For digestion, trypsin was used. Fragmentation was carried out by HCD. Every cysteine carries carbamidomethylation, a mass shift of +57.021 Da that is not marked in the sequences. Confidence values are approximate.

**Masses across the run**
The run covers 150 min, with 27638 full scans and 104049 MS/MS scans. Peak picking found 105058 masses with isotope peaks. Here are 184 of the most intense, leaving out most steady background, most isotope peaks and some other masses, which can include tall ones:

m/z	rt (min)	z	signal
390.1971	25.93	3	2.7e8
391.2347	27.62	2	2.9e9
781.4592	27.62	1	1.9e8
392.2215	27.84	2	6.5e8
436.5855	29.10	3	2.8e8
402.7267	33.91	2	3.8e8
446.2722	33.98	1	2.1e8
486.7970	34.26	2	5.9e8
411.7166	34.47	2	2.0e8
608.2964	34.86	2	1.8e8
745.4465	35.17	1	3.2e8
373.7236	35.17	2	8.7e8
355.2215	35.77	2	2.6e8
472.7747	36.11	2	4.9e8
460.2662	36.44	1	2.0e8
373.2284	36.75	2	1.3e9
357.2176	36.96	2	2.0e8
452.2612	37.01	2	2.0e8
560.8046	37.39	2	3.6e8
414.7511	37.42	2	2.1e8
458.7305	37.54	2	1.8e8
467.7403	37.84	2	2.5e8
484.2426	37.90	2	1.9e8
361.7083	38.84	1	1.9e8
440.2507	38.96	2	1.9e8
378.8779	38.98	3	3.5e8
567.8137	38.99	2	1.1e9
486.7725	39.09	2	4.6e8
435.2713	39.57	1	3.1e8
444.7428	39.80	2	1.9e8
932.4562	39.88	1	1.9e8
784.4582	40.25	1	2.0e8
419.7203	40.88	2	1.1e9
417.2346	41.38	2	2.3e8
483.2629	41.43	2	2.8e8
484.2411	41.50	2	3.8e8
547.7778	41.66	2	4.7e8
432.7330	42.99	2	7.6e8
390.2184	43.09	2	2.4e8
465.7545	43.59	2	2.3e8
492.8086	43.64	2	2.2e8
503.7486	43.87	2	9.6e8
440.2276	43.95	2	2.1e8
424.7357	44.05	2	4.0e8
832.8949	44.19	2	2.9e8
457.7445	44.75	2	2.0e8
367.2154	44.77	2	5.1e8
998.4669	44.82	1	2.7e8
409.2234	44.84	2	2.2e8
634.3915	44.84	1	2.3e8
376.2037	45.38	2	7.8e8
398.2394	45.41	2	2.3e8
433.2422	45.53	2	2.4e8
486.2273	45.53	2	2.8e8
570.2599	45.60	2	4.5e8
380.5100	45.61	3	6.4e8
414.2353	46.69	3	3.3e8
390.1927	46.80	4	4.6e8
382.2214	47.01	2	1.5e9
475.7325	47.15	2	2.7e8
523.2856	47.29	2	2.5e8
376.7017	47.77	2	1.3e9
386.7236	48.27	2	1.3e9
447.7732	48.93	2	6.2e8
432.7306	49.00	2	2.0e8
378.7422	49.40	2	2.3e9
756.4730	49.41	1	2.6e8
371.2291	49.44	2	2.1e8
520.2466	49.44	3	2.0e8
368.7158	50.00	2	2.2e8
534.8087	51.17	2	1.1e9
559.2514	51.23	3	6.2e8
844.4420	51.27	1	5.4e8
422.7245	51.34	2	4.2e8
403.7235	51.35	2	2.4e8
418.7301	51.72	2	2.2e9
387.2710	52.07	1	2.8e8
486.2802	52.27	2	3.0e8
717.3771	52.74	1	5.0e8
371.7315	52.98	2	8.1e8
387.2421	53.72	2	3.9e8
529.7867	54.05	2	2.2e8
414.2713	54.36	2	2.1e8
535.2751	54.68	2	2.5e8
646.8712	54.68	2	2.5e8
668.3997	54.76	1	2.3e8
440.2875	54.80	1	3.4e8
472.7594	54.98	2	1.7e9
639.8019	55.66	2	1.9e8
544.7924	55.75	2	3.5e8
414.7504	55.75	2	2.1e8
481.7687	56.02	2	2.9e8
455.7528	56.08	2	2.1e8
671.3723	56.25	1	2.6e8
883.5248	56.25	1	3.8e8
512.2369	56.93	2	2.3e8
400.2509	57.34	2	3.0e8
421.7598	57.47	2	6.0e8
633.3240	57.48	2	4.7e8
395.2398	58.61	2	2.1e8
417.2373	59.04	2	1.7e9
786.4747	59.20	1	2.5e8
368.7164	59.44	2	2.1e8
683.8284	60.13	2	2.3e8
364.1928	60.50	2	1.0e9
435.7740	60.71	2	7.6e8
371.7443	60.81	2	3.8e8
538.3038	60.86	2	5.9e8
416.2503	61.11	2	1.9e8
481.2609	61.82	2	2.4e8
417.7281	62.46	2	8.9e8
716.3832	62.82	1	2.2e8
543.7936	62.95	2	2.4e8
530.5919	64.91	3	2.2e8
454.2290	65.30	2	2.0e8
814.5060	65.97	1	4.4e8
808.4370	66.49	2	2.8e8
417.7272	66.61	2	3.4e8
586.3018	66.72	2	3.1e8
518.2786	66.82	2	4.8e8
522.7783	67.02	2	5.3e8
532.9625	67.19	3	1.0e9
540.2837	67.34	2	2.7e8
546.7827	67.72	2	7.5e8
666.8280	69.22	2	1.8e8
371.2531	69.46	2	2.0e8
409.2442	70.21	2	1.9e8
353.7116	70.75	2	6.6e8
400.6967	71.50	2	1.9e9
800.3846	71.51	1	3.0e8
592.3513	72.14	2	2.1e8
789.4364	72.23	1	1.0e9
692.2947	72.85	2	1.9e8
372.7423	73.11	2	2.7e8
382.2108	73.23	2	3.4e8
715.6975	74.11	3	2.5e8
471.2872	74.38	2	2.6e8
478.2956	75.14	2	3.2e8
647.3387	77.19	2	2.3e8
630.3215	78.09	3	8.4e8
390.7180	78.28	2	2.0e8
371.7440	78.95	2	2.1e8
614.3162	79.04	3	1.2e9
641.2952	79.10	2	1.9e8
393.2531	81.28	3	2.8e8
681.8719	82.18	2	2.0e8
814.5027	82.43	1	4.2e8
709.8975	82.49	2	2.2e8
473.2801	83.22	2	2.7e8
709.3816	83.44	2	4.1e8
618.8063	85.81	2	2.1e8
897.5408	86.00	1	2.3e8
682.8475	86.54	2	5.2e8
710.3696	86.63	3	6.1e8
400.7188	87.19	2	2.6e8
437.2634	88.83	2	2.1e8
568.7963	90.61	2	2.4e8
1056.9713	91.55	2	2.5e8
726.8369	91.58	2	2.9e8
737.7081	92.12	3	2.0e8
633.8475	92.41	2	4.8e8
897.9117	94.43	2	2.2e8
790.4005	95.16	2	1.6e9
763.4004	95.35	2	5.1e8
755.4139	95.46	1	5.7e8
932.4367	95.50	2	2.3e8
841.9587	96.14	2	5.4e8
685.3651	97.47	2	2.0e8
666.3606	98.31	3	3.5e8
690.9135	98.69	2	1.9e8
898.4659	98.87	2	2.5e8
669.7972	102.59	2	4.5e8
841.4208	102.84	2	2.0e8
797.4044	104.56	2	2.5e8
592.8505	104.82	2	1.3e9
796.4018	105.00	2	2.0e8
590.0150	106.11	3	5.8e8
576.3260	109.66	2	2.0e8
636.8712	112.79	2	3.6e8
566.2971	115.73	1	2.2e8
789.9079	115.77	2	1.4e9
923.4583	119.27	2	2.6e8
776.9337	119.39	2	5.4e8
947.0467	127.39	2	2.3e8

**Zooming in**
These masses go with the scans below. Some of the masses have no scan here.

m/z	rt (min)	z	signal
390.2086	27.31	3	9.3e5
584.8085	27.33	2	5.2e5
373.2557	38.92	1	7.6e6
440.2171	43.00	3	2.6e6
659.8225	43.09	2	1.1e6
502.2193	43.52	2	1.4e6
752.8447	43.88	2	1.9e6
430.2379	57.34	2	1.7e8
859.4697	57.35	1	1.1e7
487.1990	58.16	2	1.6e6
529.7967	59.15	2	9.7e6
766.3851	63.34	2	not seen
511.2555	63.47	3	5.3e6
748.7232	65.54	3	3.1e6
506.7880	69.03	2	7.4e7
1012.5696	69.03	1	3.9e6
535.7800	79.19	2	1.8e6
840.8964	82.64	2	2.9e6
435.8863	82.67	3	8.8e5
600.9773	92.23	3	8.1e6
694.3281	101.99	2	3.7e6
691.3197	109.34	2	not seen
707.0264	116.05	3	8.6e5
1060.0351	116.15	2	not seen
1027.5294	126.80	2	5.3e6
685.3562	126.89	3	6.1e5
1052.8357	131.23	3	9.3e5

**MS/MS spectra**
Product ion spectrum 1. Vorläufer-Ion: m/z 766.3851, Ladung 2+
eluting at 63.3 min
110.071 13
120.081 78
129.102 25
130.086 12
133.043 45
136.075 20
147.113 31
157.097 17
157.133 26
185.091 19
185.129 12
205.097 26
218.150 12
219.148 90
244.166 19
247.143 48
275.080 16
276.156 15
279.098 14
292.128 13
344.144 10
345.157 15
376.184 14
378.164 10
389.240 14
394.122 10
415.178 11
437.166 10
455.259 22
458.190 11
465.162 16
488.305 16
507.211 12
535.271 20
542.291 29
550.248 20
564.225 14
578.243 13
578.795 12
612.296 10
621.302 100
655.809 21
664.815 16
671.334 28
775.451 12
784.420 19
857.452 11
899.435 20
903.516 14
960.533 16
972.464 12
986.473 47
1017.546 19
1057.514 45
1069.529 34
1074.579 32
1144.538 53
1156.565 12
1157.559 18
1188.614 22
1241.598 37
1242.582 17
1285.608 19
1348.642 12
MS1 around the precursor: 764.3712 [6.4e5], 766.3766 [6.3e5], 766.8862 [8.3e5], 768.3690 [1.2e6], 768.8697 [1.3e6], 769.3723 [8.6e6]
Peptide candidates: {"FVESPDFNHQIAK": 0.98}
Fragment matches: 110.071: immonium H | 120.081: immonium F | 129.102: y1-H2O | 130.086: y1-NH3 | 147.113: y1 | 218.150: y2 | 219.148: a2 | 247.143: b2 | 376.184: b3 | 535.271: y9++ | 578.795: y10++ | 857.452: y7 | 972.464: y8 | 1069.529: y9 | 1156.565: y10 | 1285.608: y11

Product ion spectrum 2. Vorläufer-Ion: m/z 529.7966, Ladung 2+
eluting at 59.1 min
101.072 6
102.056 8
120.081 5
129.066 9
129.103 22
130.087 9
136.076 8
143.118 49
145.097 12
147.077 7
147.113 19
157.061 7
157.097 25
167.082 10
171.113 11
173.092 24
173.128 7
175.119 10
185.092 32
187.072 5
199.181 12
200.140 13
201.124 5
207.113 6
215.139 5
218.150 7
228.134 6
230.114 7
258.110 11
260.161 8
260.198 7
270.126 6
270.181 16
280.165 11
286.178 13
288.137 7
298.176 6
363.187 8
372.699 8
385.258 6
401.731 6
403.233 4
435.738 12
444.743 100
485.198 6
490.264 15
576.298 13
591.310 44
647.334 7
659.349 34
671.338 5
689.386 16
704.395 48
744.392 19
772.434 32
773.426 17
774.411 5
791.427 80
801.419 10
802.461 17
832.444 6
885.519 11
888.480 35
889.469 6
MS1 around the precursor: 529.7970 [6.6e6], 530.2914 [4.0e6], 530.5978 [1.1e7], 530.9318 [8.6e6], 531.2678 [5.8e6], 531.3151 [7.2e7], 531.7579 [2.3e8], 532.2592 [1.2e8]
Peptide candidates: {"GLPSLTSNAAK": 0.99}
Fragment matches: 129.103: y1-H2O | 130.087: y1-NH3 | 143.118: a2 | 147.113: y1 | 157.097: internal PS-CO | 167.082: internal PS-H2O | 171.113: b2 | 185.092: internal PS | 200.140: y2-H2O | 201.124: y2-NH3 | 215.139: internal LT | 218.150: y2 | 280.165: internal LPS-H2O | 298.176: internal LPS | 403.233: y4 | 435.738: y9-H2O++ | 444.743: y9++ | 490.264: y5 | 591.310: y6 | 704.395: y7 | 791.427: y8 | 888.480: y9

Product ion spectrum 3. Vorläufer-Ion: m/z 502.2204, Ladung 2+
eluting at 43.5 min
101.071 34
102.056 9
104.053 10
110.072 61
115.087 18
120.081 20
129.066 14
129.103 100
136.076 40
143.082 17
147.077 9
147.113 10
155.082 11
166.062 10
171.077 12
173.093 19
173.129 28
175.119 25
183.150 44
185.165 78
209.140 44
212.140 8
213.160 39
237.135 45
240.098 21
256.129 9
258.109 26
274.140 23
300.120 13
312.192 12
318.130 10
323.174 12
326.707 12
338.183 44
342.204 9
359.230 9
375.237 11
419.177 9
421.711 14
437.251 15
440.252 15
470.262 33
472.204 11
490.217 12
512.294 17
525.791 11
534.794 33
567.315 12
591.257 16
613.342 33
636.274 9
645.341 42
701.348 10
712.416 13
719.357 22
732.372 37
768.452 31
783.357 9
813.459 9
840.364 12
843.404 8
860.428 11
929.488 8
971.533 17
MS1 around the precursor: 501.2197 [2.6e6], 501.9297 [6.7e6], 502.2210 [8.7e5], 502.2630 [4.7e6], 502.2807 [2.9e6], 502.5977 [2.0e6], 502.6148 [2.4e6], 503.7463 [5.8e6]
Peptide candidates: {"YGFNTNCK": 0.90}
Fragment matches: 120.081: immonium F | 129.103: y1-H2O | 136.076: immonium Y | 147.113: y1 | 636.274: y5 | 783.357: y6 | 840.364: y7

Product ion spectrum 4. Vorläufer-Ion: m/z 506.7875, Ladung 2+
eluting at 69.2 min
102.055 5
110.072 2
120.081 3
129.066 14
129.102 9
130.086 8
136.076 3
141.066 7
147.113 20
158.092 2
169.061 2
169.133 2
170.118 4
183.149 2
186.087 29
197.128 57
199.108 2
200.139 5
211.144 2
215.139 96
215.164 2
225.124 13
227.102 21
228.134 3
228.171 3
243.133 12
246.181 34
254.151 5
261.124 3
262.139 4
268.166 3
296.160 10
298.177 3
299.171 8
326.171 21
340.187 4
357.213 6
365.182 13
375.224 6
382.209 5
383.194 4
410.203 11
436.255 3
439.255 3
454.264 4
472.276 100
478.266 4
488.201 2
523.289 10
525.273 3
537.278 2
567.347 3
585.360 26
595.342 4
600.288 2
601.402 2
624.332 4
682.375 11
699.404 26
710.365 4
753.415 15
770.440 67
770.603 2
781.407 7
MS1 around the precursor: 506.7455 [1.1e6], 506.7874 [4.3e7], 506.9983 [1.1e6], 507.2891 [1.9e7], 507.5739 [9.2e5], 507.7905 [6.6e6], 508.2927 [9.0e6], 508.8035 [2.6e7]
Peptide candidates: {"EIANLPEVK": 0.99}
Fragment matches: 102.055: a1 | 129.102: y1-H2O | 130.086: y1-NH3 | 147.113: y1 | 158.092: internal AN-CO | 183.149: internal LP-CO | 186.087: internal AN | 199.108: internal PE-CO | 200.139: internal NL-CO | 211.144: internal LP | 215.139: a2 | 225.124: b2-H2O | 227.102: internal PE | 228.134: internal NL | 228.171: y2-H2O | 243.133: b2 | 246.181: y2 | 296.160: b3-H2O | 299.171: internal IAN | 326.171: internal PEV | 340.187: internal LPE | 357.213: y3-H2O | 375.224: y3 | 410.203: b4-H2O | 439.255: internal LPEV | 454.264: y4-H2O | 472.276: y4 | 523.289: b5-H2O | 567.347: y5-H2O | 585.360: y5 | 682.375: y6-NH3 | 699.404: y6 | 753.415: y7-NH3 | 770.440: y7

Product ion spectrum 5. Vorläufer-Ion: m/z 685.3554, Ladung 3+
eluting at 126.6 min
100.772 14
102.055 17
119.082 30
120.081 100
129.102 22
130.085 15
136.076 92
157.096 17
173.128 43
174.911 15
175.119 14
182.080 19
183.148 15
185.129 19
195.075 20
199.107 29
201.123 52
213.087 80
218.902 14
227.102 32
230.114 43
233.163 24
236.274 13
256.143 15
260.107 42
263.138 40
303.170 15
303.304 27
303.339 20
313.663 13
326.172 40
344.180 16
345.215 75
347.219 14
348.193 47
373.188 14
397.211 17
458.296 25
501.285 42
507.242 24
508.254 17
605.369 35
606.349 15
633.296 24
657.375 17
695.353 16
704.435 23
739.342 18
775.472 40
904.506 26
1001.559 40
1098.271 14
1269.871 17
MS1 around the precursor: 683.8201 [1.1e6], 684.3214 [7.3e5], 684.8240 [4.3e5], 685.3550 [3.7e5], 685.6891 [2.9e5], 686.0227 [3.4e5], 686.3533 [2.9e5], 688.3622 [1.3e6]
Peptide candidates: {"SLFIAQDDYPEAVFLPTK": 0.99}
Fragment matches: 102.055: immonium E | 120.081: immonium F | 129.102: y1-H2O | 130.085: y1-NH3 | 136.076: immonium Y | 173.128: a2 | 185.129: internal IA | 199.107: internal PT | 201.123: b2 | 227.102: internal PE | 345.215: y3 | 348.193: b3 | 397.211: internal PEAV | 458.296: y4 | 501.285: y9++ | 605.369: y5 | 704.435: y6 | 775.472: y7 | 904.506: y8 | 1001.559: y9

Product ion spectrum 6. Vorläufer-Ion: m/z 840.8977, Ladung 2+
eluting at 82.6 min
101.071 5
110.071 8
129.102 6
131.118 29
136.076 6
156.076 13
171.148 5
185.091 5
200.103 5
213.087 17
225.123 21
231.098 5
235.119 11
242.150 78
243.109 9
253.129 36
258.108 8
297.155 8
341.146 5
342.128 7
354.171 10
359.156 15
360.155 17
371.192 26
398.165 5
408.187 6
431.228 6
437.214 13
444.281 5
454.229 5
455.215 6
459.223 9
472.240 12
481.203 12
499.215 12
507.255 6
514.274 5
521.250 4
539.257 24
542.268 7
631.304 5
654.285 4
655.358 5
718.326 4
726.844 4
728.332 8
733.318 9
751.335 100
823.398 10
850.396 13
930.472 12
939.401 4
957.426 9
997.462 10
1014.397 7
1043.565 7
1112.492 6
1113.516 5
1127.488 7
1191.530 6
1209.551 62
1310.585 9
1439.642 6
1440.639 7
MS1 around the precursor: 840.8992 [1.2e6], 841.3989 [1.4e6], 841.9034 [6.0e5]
Peptide candidates: {"LQETPDFVPDGQTPH": 0.99}
Fragment matches: 101.071: immonium Q | 110.071: immonium H | 156.076: y1 | 185.091: internal PD-CO | 213.087: internal PD | 225.123: b2-NH3 | 231.098: internal ET | 235.119: y2-H2O | 242.150: b2 | 253.129: y2 | 258.108: internal QE | 341.146: internal QET-H2O | 359.156: internal QET | 360.155: internal PDF | 371.192: b3 | 398.165: internal PDGQ | 454.229: b4-H2O | 455.215: b4-NH3 | 459.223: internal PDFV | 472.240: b4 | 499.215: internal PDGQT | 521.250: y5-H2O | 539.257: y5 | 654.285: y6 | 733.318: y7-H2O | 751.335: y7 | 850.396: y8 | 997.462: y9 | 1112.492: y10 | 1191.530: y11-H2O | 1209.551: y11 | 1310.585: y12 | 1439.642: y13 | 1440.639: y13 iso1

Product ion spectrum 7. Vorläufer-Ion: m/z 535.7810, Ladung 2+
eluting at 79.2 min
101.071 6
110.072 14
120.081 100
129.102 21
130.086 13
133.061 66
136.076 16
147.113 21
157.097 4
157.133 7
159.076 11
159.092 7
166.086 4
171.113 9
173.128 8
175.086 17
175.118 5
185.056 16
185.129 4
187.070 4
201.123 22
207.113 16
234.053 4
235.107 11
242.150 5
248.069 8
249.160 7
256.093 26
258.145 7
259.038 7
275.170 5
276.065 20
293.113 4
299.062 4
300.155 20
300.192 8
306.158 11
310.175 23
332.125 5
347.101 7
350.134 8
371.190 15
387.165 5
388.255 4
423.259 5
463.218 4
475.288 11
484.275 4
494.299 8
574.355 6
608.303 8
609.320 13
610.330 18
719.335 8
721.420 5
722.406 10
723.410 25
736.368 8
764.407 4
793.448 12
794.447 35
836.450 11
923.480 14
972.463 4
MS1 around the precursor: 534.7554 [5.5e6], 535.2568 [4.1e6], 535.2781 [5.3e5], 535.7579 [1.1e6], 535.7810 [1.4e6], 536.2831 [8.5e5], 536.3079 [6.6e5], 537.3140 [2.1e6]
Peptide candidates: {"FSDFVSLQK": 0.99}
Fragment matches: 101.071: immonium Q | 120.081: immonium F | 129.102: y1-H2O | 130.086: y1-NH3 | 147.113: y1 | 207.113: a2 | 235.107: b2 | 258.145: y2-NH3 | 275.170: y2 | 300.192: internal VSL | 332.125: b3-H2O | 350.134: b3 | 388.255: y3 | 475.288: y4 | 574.355: y5 | 721.420: y6 | 836.450: y7 | 923.480: y8

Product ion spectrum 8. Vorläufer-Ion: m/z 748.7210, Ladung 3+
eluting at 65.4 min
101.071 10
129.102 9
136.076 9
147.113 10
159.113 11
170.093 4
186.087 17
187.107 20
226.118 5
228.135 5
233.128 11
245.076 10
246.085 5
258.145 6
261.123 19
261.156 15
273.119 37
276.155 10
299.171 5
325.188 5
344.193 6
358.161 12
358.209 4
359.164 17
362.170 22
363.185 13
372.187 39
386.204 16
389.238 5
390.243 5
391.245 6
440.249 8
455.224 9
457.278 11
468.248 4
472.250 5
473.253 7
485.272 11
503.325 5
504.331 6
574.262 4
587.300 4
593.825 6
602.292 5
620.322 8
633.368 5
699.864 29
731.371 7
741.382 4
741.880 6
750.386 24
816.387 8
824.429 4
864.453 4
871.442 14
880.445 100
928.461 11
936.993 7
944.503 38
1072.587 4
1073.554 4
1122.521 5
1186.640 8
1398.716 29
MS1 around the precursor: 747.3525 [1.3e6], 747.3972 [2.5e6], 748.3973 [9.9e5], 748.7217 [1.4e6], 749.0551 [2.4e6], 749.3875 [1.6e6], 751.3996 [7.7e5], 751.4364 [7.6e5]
Peptide candidates: {"VSGQIPYTPDNKPVQGSISEK": 0.99}
Fragment matches: 101.071: immonium Q | 129.102: y1-H2O | 136.076: immonium Y | 147.113: y1 | 159.113: a2 | 186.087: internal GQ | 187.107: b2 | 226.118: b3-H2O | 228.135: internal VQ | 233.128: internal PY-CO | 258.145: y2-H2O | 261.123: internal PY | 273.119: internal SGQ | 276.155: y2 | 299.171: internal GQI | 325.188: internal PVQ | 344.193: a4 | 362.170: internal PYT | 363.185: y3 | 372.187: b4 | 386.204: internal SGQI | 455.224: internal PDNK | 457.278: a5 | 468.248: b5-NH3 | 485.272: b5 | 593.825: y11++ | 620.322: y6 | 699.864: y13++ | 741.382: y14-H2O++ | 741.880: y14-NH3++ | 750.386: y14++ | 871.442: y16-H2O++ | 880.445: y16++ | 936.993: y17++ | 944.503: y9 | 1186.640: y11 | 1398.716: y13

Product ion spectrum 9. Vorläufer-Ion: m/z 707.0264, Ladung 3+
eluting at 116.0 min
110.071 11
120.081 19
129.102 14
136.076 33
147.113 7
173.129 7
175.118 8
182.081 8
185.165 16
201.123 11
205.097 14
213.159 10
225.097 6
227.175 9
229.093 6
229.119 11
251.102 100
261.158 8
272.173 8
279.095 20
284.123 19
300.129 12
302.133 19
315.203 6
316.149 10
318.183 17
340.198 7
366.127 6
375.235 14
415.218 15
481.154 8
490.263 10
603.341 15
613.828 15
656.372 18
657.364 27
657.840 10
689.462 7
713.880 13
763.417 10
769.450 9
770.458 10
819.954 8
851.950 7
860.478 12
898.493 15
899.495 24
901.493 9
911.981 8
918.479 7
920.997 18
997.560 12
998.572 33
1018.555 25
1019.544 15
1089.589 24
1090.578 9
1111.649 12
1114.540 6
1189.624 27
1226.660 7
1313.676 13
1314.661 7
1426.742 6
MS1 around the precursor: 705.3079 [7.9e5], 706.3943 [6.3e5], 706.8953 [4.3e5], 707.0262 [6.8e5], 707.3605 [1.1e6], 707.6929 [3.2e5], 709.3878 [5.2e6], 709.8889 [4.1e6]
Peptide candidates: {"DYSDLVISHAGTGSILDSLR": 0.99}
Fragment matches: 110.071: immonium H | 136.076: immonium Y | 173.129: internal IS-CO | 175.118: y1 | 185.165: internal LV-CO | 201.123: internal IS | 213.159: internal LV | 225.097: internal SH | 227.175: internal IL | 229.119: internal DL | 251.102: a2 | 279.095: b2 | 316.149: internal SDL | 366.127: b3 | 375.235: y3 | 481.154: b4 | 490.263: y4 | 603.341: y5 | 613.828: y12++ | 713.880: y14++ | 763.417: y15++ | 819.954: y16++ | 860.478: y8 | 911.981: y18-H2O++ | 920.997: y18++ | 1018.555: y10 | 1089.589: y11 | 1226.660: y12 | 1313.676: y13 | 1426.742: y14
Likely interfering peptide: DSVIVEIPDVGLR, 2+, precursor 706.39. Ions: 302.133: b3 | 415.218: b4 | 656.372: y6 | 769.450: y7 | 898.493: y8 | 997.560: y9

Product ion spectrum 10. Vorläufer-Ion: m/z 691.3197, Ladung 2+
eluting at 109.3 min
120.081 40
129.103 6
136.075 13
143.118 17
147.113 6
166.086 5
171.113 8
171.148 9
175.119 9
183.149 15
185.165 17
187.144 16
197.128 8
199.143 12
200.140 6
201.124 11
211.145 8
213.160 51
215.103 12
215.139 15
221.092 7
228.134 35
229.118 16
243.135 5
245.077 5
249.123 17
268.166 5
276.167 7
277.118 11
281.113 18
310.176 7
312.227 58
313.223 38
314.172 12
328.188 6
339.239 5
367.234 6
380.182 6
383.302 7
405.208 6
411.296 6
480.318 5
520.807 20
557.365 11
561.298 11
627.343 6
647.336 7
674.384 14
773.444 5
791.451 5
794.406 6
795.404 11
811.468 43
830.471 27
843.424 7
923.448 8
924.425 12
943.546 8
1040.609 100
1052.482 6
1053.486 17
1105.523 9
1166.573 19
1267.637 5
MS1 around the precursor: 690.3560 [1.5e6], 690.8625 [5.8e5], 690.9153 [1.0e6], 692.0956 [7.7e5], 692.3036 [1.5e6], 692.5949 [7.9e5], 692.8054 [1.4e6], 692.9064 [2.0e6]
Peptide candidates: {"FEFDGVEYTFK": 0.90}
Fragment matches: 120.081: immonium F | 129.103: y1-H2O | 136.075: immonium Y | 147.113: y1 | 249.123: a2 | 277.118: b2 | 843.424: y7 | 1105.523: y9

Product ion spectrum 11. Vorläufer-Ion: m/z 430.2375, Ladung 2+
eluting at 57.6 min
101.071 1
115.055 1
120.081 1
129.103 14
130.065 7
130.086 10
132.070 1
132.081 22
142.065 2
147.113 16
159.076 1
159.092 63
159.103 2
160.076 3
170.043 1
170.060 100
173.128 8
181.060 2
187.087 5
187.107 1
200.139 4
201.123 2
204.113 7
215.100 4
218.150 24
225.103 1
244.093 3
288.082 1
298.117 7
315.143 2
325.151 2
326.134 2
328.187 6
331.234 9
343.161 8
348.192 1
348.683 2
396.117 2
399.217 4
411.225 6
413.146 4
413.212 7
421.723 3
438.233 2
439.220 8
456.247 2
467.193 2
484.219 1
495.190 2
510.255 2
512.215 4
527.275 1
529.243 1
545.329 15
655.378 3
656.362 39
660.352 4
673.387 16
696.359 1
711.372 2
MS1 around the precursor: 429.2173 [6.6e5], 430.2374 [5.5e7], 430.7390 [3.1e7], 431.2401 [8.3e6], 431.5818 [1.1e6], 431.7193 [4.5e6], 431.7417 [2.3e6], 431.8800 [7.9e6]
Peptide candidates: {"WQDVIAK": 0.99}
Fragment matches: 101.071: immonium Q | 129.103: y1-H2O | 130.086: y1-NH3 | 147.113: y1 | 159.092: immonium W | 200.139: y2-H2O | 201.123: y2-NH3 | 218.150: y2 | 244.093: internal QD | 298.117: b2-NH3 | 315.143: b2 | 328.187: internal DVI | 331.234: y3 | 343.161: internal QDV | 413.146: b3-NH3 | 421.723: p-NH3++ | 456.247: internal QDVI | 512.215: b4-NH3 | 529.243: b4 | 545.329: y5 | 655.378: y6-H2O | 656.362: y6-NH3 | 673.387: y6

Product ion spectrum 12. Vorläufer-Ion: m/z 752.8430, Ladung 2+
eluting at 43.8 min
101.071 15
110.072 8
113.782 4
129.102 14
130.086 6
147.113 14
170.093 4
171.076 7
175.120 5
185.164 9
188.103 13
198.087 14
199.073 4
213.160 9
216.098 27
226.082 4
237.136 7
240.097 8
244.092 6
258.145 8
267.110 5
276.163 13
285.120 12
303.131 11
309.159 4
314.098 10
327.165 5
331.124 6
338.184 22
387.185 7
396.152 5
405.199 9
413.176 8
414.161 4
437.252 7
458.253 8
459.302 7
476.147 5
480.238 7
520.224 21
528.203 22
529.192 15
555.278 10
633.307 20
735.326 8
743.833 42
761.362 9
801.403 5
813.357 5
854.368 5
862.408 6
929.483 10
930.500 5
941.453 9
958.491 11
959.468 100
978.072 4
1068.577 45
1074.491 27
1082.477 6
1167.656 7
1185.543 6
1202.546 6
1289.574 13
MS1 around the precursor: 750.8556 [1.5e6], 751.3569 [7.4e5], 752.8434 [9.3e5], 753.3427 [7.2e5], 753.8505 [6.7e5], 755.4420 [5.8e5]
Peptide candidates: {"QSSQDPTQLDEEK": 0.99}
Fragment matches: 101.071: a1 | 129.102: y1-H2O | 130.086: y1-NH3 | 147.113: y1 | 188.103: a2 | 198.087: b2-H2O | 199.073: b2-NH3 | 216.098: b2 | 244.092: internal QD | 258.145: y2-H2O | 285.120: b3-H2O | 303.131: b3 | 327.165: internal PTQ | 331.124: internal SQD | 387.185: y3-H2O | 405.199: y3 | 413.176: b4-H2O | 414.161: b4-NH3 | 480.238: y8++ | 520.224: y4 | 528.203: b5-H2O | 529.192: b5-NH3 | 555.278: internal PTQLD | 633.307: y5 | 743.833: p-H2O++ | 761.362: y6 | 854.368: b8-H2O | 862.408: y7 | 941.453: y8-H2O | 959.468: y8 | 1074.491: y9 | 1082.477: b10-H2O | 1185.543: y10-NH3 | 1202.546: y10 | 1289.574: y11

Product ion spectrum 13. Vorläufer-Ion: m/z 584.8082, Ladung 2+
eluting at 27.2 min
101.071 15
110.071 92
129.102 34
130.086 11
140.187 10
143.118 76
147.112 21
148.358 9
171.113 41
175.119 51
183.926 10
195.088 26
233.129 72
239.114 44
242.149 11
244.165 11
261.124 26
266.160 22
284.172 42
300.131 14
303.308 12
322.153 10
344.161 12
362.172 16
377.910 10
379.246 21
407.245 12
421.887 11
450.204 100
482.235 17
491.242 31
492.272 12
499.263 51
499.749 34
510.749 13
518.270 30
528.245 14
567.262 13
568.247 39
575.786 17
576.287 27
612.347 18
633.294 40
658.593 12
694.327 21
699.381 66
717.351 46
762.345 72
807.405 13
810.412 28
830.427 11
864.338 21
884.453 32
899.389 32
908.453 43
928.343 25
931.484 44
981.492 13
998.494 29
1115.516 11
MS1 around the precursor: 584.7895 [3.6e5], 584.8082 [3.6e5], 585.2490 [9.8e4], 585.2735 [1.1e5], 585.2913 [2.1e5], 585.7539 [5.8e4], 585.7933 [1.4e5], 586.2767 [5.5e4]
Peptide candidates: {"GLNGQSISQHK": 0.99}
Fragment matches: 101.071: immonium Q | 110.071: immonium H | 129.102: y1-H2O | 130.086: y1-NH3 | 143.118: a2 | 147.112: y1 | 171.113: b2 | 266.160: y2-H2O | 284.172: y2 | 300.131: internal NGQ | 482.235: y4-NH3 | 491.242: y9-NH3++ | 499.263: y4 | 499.749: y9++ | 576.287: p-NH3++ | 612.347: y5 | 699.381: y6 | 810.412: y7-NH3 | 884.453: y8 | 998.494: y9

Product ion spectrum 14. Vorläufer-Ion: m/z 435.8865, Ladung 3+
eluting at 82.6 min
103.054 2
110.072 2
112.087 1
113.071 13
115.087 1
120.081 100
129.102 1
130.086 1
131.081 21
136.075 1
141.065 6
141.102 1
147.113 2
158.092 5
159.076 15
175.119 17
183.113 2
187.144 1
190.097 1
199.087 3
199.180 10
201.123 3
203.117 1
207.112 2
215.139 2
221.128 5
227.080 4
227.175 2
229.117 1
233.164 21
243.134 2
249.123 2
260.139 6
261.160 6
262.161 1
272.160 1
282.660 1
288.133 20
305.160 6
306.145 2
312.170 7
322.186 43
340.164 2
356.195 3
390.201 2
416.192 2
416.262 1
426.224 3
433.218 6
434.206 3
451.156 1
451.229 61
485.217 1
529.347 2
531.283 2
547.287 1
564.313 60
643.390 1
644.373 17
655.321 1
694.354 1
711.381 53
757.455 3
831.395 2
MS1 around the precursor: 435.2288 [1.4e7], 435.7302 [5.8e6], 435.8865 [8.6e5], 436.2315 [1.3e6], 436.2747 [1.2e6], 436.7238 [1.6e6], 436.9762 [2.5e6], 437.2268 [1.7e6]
Peptide candidates: unassigned

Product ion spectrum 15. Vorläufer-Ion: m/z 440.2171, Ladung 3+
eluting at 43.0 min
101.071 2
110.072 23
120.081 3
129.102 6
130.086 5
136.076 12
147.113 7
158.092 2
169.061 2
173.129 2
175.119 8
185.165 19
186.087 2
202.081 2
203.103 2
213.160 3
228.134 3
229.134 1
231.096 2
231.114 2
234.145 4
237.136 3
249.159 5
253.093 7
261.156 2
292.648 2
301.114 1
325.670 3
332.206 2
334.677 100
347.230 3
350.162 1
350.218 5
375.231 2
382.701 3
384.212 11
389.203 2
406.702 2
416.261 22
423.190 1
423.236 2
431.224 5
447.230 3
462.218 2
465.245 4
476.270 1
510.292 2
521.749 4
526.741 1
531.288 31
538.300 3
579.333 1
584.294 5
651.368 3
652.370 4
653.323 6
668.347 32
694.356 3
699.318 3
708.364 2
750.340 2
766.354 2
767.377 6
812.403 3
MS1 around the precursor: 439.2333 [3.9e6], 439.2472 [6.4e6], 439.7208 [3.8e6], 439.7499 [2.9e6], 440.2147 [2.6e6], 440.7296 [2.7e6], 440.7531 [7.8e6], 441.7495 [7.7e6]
Peptide candidates: {"IYTELDHANSR": 0.99}
Fragment matches: 110.072: immonium H | 136.076: immonium Y | 158.092: y1-NH3 | 175.119: y1 | 249.159: a2 | 292.648: y5++ | 350.162: y6++ | 406.702: y7++ | 447.230: y4 | 462.218: y8-H2O++ | 521.749: y9++ | 584.294: y5 | 699.318: y6 | 812.403: y7

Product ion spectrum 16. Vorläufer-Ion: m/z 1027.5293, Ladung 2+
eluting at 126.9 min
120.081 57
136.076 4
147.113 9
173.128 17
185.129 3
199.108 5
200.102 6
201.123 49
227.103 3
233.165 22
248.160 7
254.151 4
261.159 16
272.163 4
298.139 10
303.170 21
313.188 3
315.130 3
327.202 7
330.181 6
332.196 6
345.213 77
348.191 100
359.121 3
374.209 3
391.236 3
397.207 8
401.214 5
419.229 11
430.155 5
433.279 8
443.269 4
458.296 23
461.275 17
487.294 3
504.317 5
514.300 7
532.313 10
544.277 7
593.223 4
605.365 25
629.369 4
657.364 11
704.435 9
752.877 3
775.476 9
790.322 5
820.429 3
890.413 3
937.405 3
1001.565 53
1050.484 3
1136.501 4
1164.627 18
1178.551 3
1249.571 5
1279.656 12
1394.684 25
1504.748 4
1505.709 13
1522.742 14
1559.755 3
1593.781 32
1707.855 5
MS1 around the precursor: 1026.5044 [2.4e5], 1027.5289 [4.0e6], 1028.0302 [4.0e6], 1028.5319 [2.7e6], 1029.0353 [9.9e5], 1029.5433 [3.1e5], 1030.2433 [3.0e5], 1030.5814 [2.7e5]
The same neutral mass as scan 5, in a different charge state and at about the same time. Shared peaks include scan 5's b2, b3, y3, y4, y5, y6, y7 and y9.
Peptide candidates: {"SLFIAQDDYPEAVFLPTK": 0.99}
Fragment matches: 120.081: immonium F | 136.076: immonium Y | 147.113: y1 | 173.128: a2 | 185.129: internal IA | 199.108: internal PT | 200.102: internal AQ | 201.123: b2 | 227.103: internal PE | 233.165: internal LF-CO | 248.160: y2 | 261.159: internal LF | 298.139: internal PEA | 313.188: internal IAQ | 315.130: internal AQD | 327.202: y3-H2O | 330.181: b3-H2O | 332.196: internal FIA | 345.213: y3 | 348.191: b3 | 359.121: internal QDD | 397.207: internal PEAV | 430.155: internal AQDD | 433.279: a4 | 443.269: b4-H2O | 458.296: y4 | 461.275: b4 | 504.317: a5 | 514.300: b5-H2O | 532.313: b5 | 544.277: internal PEAVF | 605.365: y5 | 657.364: internal PEAVFL | 704.435: y6 | 775.476: y7 | 1001.565: y9 | 1164.627: y10 | 1279.656: y11 | 1394.684: y12 | 1505.709: y13-NH3 | 1522.742: y13 | 1593.781: y14

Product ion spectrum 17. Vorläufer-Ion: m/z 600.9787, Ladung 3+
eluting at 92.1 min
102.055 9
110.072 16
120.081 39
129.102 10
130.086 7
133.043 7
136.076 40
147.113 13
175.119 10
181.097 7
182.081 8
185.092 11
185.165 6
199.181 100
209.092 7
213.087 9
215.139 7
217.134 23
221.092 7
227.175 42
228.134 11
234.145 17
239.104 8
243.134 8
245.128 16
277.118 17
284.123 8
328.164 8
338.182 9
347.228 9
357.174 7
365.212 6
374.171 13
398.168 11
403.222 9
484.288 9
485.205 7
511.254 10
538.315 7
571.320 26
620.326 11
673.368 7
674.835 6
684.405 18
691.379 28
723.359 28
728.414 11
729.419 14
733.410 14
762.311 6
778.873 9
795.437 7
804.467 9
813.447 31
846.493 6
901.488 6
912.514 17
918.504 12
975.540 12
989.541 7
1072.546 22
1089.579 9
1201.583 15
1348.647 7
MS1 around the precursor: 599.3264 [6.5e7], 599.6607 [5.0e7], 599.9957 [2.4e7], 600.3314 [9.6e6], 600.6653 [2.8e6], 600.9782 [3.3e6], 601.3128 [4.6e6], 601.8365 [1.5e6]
Peptide candidates: {"IIEPFECVEISHISK": 0.99}
Fragment matches: 102.055: immonium E | 110.072: immonium H | 120.081: immonium F | 129.102: y1-H2O | 130.086: y1-NH3 | 133.043: immonium C(cam) | 147.113: y1 | 199.181: a2 | 215.139: internal IE-CO | 217.134: internal PF-CO | 227.175: b2 | 234.145: y2 | 243.134: internal IE | 245.128: internal PF | 277.118: internal FE | 338.182: internal ISH | 347.228: y3 | 374.171: internal EPF | 484.288: y4 | 571.320: y5 | 674.835: y11++ | 684.405: y6 | 723.359: y12++ | 762.311: internal PFECVE | 778.873: y13-H2O++ | 795.437: y7-H2O | 813.447: y7 | 912.514: y8 | 1072.546: y9 | 1201.583: y10 | 1348.647: y11

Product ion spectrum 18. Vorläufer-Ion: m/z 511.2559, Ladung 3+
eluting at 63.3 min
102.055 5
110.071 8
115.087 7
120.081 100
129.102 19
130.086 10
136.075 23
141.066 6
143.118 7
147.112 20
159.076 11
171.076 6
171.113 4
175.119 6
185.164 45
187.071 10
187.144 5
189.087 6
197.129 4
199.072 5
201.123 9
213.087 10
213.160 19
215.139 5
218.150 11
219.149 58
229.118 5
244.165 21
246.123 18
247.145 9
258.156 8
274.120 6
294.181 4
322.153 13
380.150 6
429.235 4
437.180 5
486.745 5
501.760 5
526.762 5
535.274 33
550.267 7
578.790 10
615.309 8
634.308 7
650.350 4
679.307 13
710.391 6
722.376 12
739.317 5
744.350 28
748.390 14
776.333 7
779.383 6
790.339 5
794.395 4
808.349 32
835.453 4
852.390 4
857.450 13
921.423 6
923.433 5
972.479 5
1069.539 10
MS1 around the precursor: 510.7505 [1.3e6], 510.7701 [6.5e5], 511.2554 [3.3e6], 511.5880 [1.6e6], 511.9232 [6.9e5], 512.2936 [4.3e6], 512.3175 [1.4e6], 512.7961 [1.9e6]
Same neutral mass as scan 1, in a different charge state and at about the same time. Shared peaks include that scan's b2, y1, y2, y7, y8, y9, y9++ and y10++.
Peptide candidates: {"FVESPDFNHQIAK": 0.99}
Fragment matches: 102.055: immonium E | 110.071: immonium H | 120.081: immonium F | 129.102: y1-H2O | 130.086: y1-NH3 | 147.112: y1 | 201.123: y2-NH3 | 213.087: internal PD | 218.150: y2 | 219.149: a2 | 229.118: internal VE | 247.145: b2 | 429.235: y7++ | 486.745: y8++ | 526.762: y9-NH3++ | 535.274: y9++ | 578.790: y10++ | 634.308: y11-H2O++ | 710.391: y6 | 739.317: internal PDFNHQ | 857.450: y7 | 972.479: y8 | 1069.539: y9
Likely interfering peptide: VLEELDM[Oxidation]R, 2+, precursor 510.75. Ions: 175.119: y1 | 213.160: b2 | 322.153: y2 | 437.180: y3 | 550.267: y4 | 679.307: y5 | 808.349: y6

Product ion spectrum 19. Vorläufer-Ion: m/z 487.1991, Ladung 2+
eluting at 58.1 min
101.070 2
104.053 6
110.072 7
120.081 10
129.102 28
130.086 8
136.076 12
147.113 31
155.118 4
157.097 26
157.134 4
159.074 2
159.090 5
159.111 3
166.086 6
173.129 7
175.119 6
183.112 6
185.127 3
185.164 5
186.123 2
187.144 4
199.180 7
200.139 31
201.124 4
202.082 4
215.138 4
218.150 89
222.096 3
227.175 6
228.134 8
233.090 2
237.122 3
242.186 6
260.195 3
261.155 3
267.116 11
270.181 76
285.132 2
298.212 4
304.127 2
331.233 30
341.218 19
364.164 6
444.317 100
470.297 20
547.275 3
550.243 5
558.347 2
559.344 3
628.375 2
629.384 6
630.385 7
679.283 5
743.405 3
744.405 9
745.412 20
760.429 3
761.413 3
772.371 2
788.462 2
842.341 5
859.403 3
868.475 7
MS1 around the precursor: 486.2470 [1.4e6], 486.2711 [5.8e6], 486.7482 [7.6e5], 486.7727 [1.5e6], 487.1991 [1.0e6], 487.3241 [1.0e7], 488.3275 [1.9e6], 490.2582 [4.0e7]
Peptide candidates: {"MYEWCGK": 0.85}
Fragment matches: 104.053: immonium M | 129.102: y1-H2O | 130.086: y1-NH3 | 136.076: immonium Y | 147.113: y1 | 159.090: immonium W | 186.123: y2-H2O | 267.116: a2 | 364.164: y3 | 550.243: y4 | 679.283: y5 | 842.341: y6

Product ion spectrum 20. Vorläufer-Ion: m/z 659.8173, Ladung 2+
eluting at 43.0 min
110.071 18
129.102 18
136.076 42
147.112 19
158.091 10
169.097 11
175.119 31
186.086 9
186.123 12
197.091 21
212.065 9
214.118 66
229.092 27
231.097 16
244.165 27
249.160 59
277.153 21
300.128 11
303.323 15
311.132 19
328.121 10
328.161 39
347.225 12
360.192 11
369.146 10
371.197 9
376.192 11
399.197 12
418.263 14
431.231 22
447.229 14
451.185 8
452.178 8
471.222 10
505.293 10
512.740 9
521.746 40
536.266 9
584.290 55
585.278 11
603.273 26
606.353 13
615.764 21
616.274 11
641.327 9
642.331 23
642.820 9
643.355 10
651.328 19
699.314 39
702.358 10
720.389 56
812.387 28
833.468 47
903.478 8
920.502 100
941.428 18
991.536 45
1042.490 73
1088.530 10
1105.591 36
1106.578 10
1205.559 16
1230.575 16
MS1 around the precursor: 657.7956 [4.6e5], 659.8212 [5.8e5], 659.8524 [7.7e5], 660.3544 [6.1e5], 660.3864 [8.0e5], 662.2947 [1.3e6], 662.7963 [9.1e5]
Same neutral mass as scan 15, at another charge and at about the same time. The peaks in common include scan 15's y1, y4, y5, y6, y7 and y9++.
Peptide candidates: {"IYTELDHANSR": 0.90}
Fragment matches: 110.071: immonium H | 136.076: immonium Y | 158.091: y1-NH3 | 175.119: y1 | 249.160: a2 | 277.153: b2 | 360.192: b3-H2O | 376.192: y3 | 447.229: y4 | 471.222: y8++ | 512.740: y9-H2O++ | 521.746: y9++ | 584.290: y5 | 603.273: y10++ | 699.314: y6 | 812.387: y7 | 941.428: y8 | 1042.490: y9 | 1205.559: y10
Likely interfering peptide: VNNASINTSATVK, 2+, precursor 659.85. Ions: 147.112: y1 | 214.118: b2 | 328.161: b3 | 347.225: y3 | 399.197: b4 | 418.263: y4 | 505.293: y5 | 720.389: y7 | 833.468: y8 | 920.502: y9 | 991.536: y10

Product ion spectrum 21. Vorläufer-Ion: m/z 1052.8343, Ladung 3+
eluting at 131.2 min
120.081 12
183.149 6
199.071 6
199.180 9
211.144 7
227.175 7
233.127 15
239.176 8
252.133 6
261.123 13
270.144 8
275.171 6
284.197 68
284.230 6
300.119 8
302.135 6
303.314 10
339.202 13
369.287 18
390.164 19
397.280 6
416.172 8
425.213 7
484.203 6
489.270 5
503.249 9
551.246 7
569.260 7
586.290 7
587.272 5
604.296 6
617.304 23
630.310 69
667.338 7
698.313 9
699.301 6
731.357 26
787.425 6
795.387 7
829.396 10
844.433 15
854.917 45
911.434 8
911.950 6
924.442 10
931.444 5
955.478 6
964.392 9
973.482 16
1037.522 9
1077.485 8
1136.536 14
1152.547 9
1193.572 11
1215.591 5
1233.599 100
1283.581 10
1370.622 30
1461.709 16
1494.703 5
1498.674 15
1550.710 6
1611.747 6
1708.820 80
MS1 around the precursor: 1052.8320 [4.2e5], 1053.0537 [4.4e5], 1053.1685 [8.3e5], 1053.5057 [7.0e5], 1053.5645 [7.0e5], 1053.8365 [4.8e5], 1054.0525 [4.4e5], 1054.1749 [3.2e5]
Peptide candidates: {"ESTPATFITGGDAFNSVDIPYELTPEEQK": 0.90}
Fragment matches: 120.081: immonium F | 199.071: b2-H2O | 252.133: internal TPA-H2O | 270.144: internal TPA | 275.171: y2 | 300.119: b3-H2O | 302.135: internal SVD | 390.164: internal PYE | 484.203: internal PEEQ | 503.249: internal IPYE | 569.260: b6-H2O | 587.272: b6 | 604.296: internal PYELT | 617.304: y10++ | 630.310: y5 | 731.357: y6 | 844.433: y7 | 955.478: y8-H2O | 973.482: y8 | 1215.591: y10-H2O | 1233.599: y10 | 1461.709: y12

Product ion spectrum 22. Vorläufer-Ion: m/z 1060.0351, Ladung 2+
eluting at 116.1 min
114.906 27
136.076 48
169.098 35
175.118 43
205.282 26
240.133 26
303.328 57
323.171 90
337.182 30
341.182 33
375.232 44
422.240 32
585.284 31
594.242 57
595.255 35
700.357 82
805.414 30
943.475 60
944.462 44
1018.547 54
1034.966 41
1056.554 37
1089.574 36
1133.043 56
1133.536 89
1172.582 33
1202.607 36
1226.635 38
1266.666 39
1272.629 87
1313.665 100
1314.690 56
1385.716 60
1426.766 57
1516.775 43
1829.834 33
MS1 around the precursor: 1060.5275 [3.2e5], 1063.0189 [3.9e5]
The same neutral mass as scan 9, at another charge and at about the same time. Recurring here: scan 9's y1, y3, y10, y11, y12, y13 and y14.
Peptide candidates: {"DYSDLVISHAGTGSILDSLR": 0.90}
Fragment matches: 136.076: immonium Y | 175.118: y1 | 375.232: y3 | 594.242: b5 | 1018.547: y10 | 1089.574: y11 | 1226.635: y12 | 1313.665: y13 | 1426.766: y14

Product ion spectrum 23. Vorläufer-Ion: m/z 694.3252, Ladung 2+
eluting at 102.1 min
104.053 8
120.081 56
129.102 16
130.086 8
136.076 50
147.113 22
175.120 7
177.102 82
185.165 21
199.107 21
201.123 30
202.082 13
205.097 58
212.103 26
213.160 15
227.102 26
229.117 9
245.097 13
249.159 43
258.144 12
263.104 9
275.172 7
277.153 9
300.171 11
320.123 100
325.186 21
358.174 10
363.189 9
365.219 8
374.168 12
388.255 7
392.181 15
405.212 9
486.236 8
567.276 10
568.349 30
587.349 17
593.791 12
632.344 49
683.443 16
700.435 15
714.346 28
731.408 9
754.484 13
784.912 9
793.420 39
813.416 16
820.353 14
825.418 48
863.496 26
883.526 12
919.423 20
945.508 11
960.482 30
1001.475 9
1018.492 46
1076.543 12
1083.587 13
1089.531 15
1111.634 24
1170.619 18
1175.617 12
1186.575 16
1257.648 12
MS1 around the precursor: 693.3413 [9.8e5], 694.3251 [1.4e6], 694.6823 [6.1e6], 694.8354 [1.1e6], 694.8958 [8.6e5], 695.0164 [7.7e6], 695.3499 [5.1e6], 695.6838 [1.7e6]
Peptide candidates: {"SNPEFVFSDFAK": 0.90}
Fragment matches: 120.081: immonium F | 129.102: y1-H2O | 130.086: y1-NH3 | 147.113: y1 | 201.123: y2-NH3 | 202.082: b2 | 365.219: y3 | 567.276: y5 | 593.791: y10++ | 714.346: y6 | 813.416: y7 | 960.482: y8 | 1089.531: y9 | 1186.575: y10

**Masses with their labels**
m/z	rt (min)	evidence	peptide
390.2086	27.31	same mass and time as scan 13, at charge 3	GLNGQSISQHK
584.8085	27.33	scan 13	GLNGQSISQHK
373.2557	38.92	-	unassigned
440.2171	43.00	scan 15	IYTELDHANSR
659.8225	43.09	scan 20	IYTELDHANSR
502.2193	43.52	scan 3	YGFNTNCK
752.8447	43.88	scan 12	QSSQDPTQLDEEK
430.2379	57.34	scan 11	WQDVIAK
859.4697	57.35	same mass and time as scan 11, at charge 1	WQDVIAK
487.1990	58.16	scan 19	MYEWCGK
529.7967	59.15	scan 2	GLPSLTSNAAK
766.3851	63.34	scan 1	FVESPDFNHQIAK
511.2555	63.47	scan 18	FVESPDFNHQIAK
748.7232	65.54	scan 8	VSGQIPYTPDNKPVQGSISEK
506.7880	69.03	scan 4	EIANLPEVK
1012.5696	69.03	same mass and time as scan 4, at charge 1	EIANLPEVK
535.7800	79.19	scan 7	FSDFVSLQK
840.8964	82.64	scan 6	LQETPDFVPDGQTPH
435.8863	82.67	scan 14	unassigned
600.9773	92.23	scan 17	IIEPFECVEISHISK
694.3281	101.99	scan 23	SNPEFVFSDFAK
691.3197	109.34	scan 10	FEFDGVEYTFK
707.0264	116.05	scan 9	DYSDLVISHAGTGSILDSLR
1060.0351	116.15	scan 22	DYSDLVISHAGTGSILDSLR
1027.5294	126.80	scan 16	SLFIAQDDYPEAVFLPTK
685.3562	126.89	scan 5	SLFIAQDDYPEAVFLPTK
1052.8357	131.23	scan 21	ESTPATFITGGDAFNSVDIPYELTPEEQK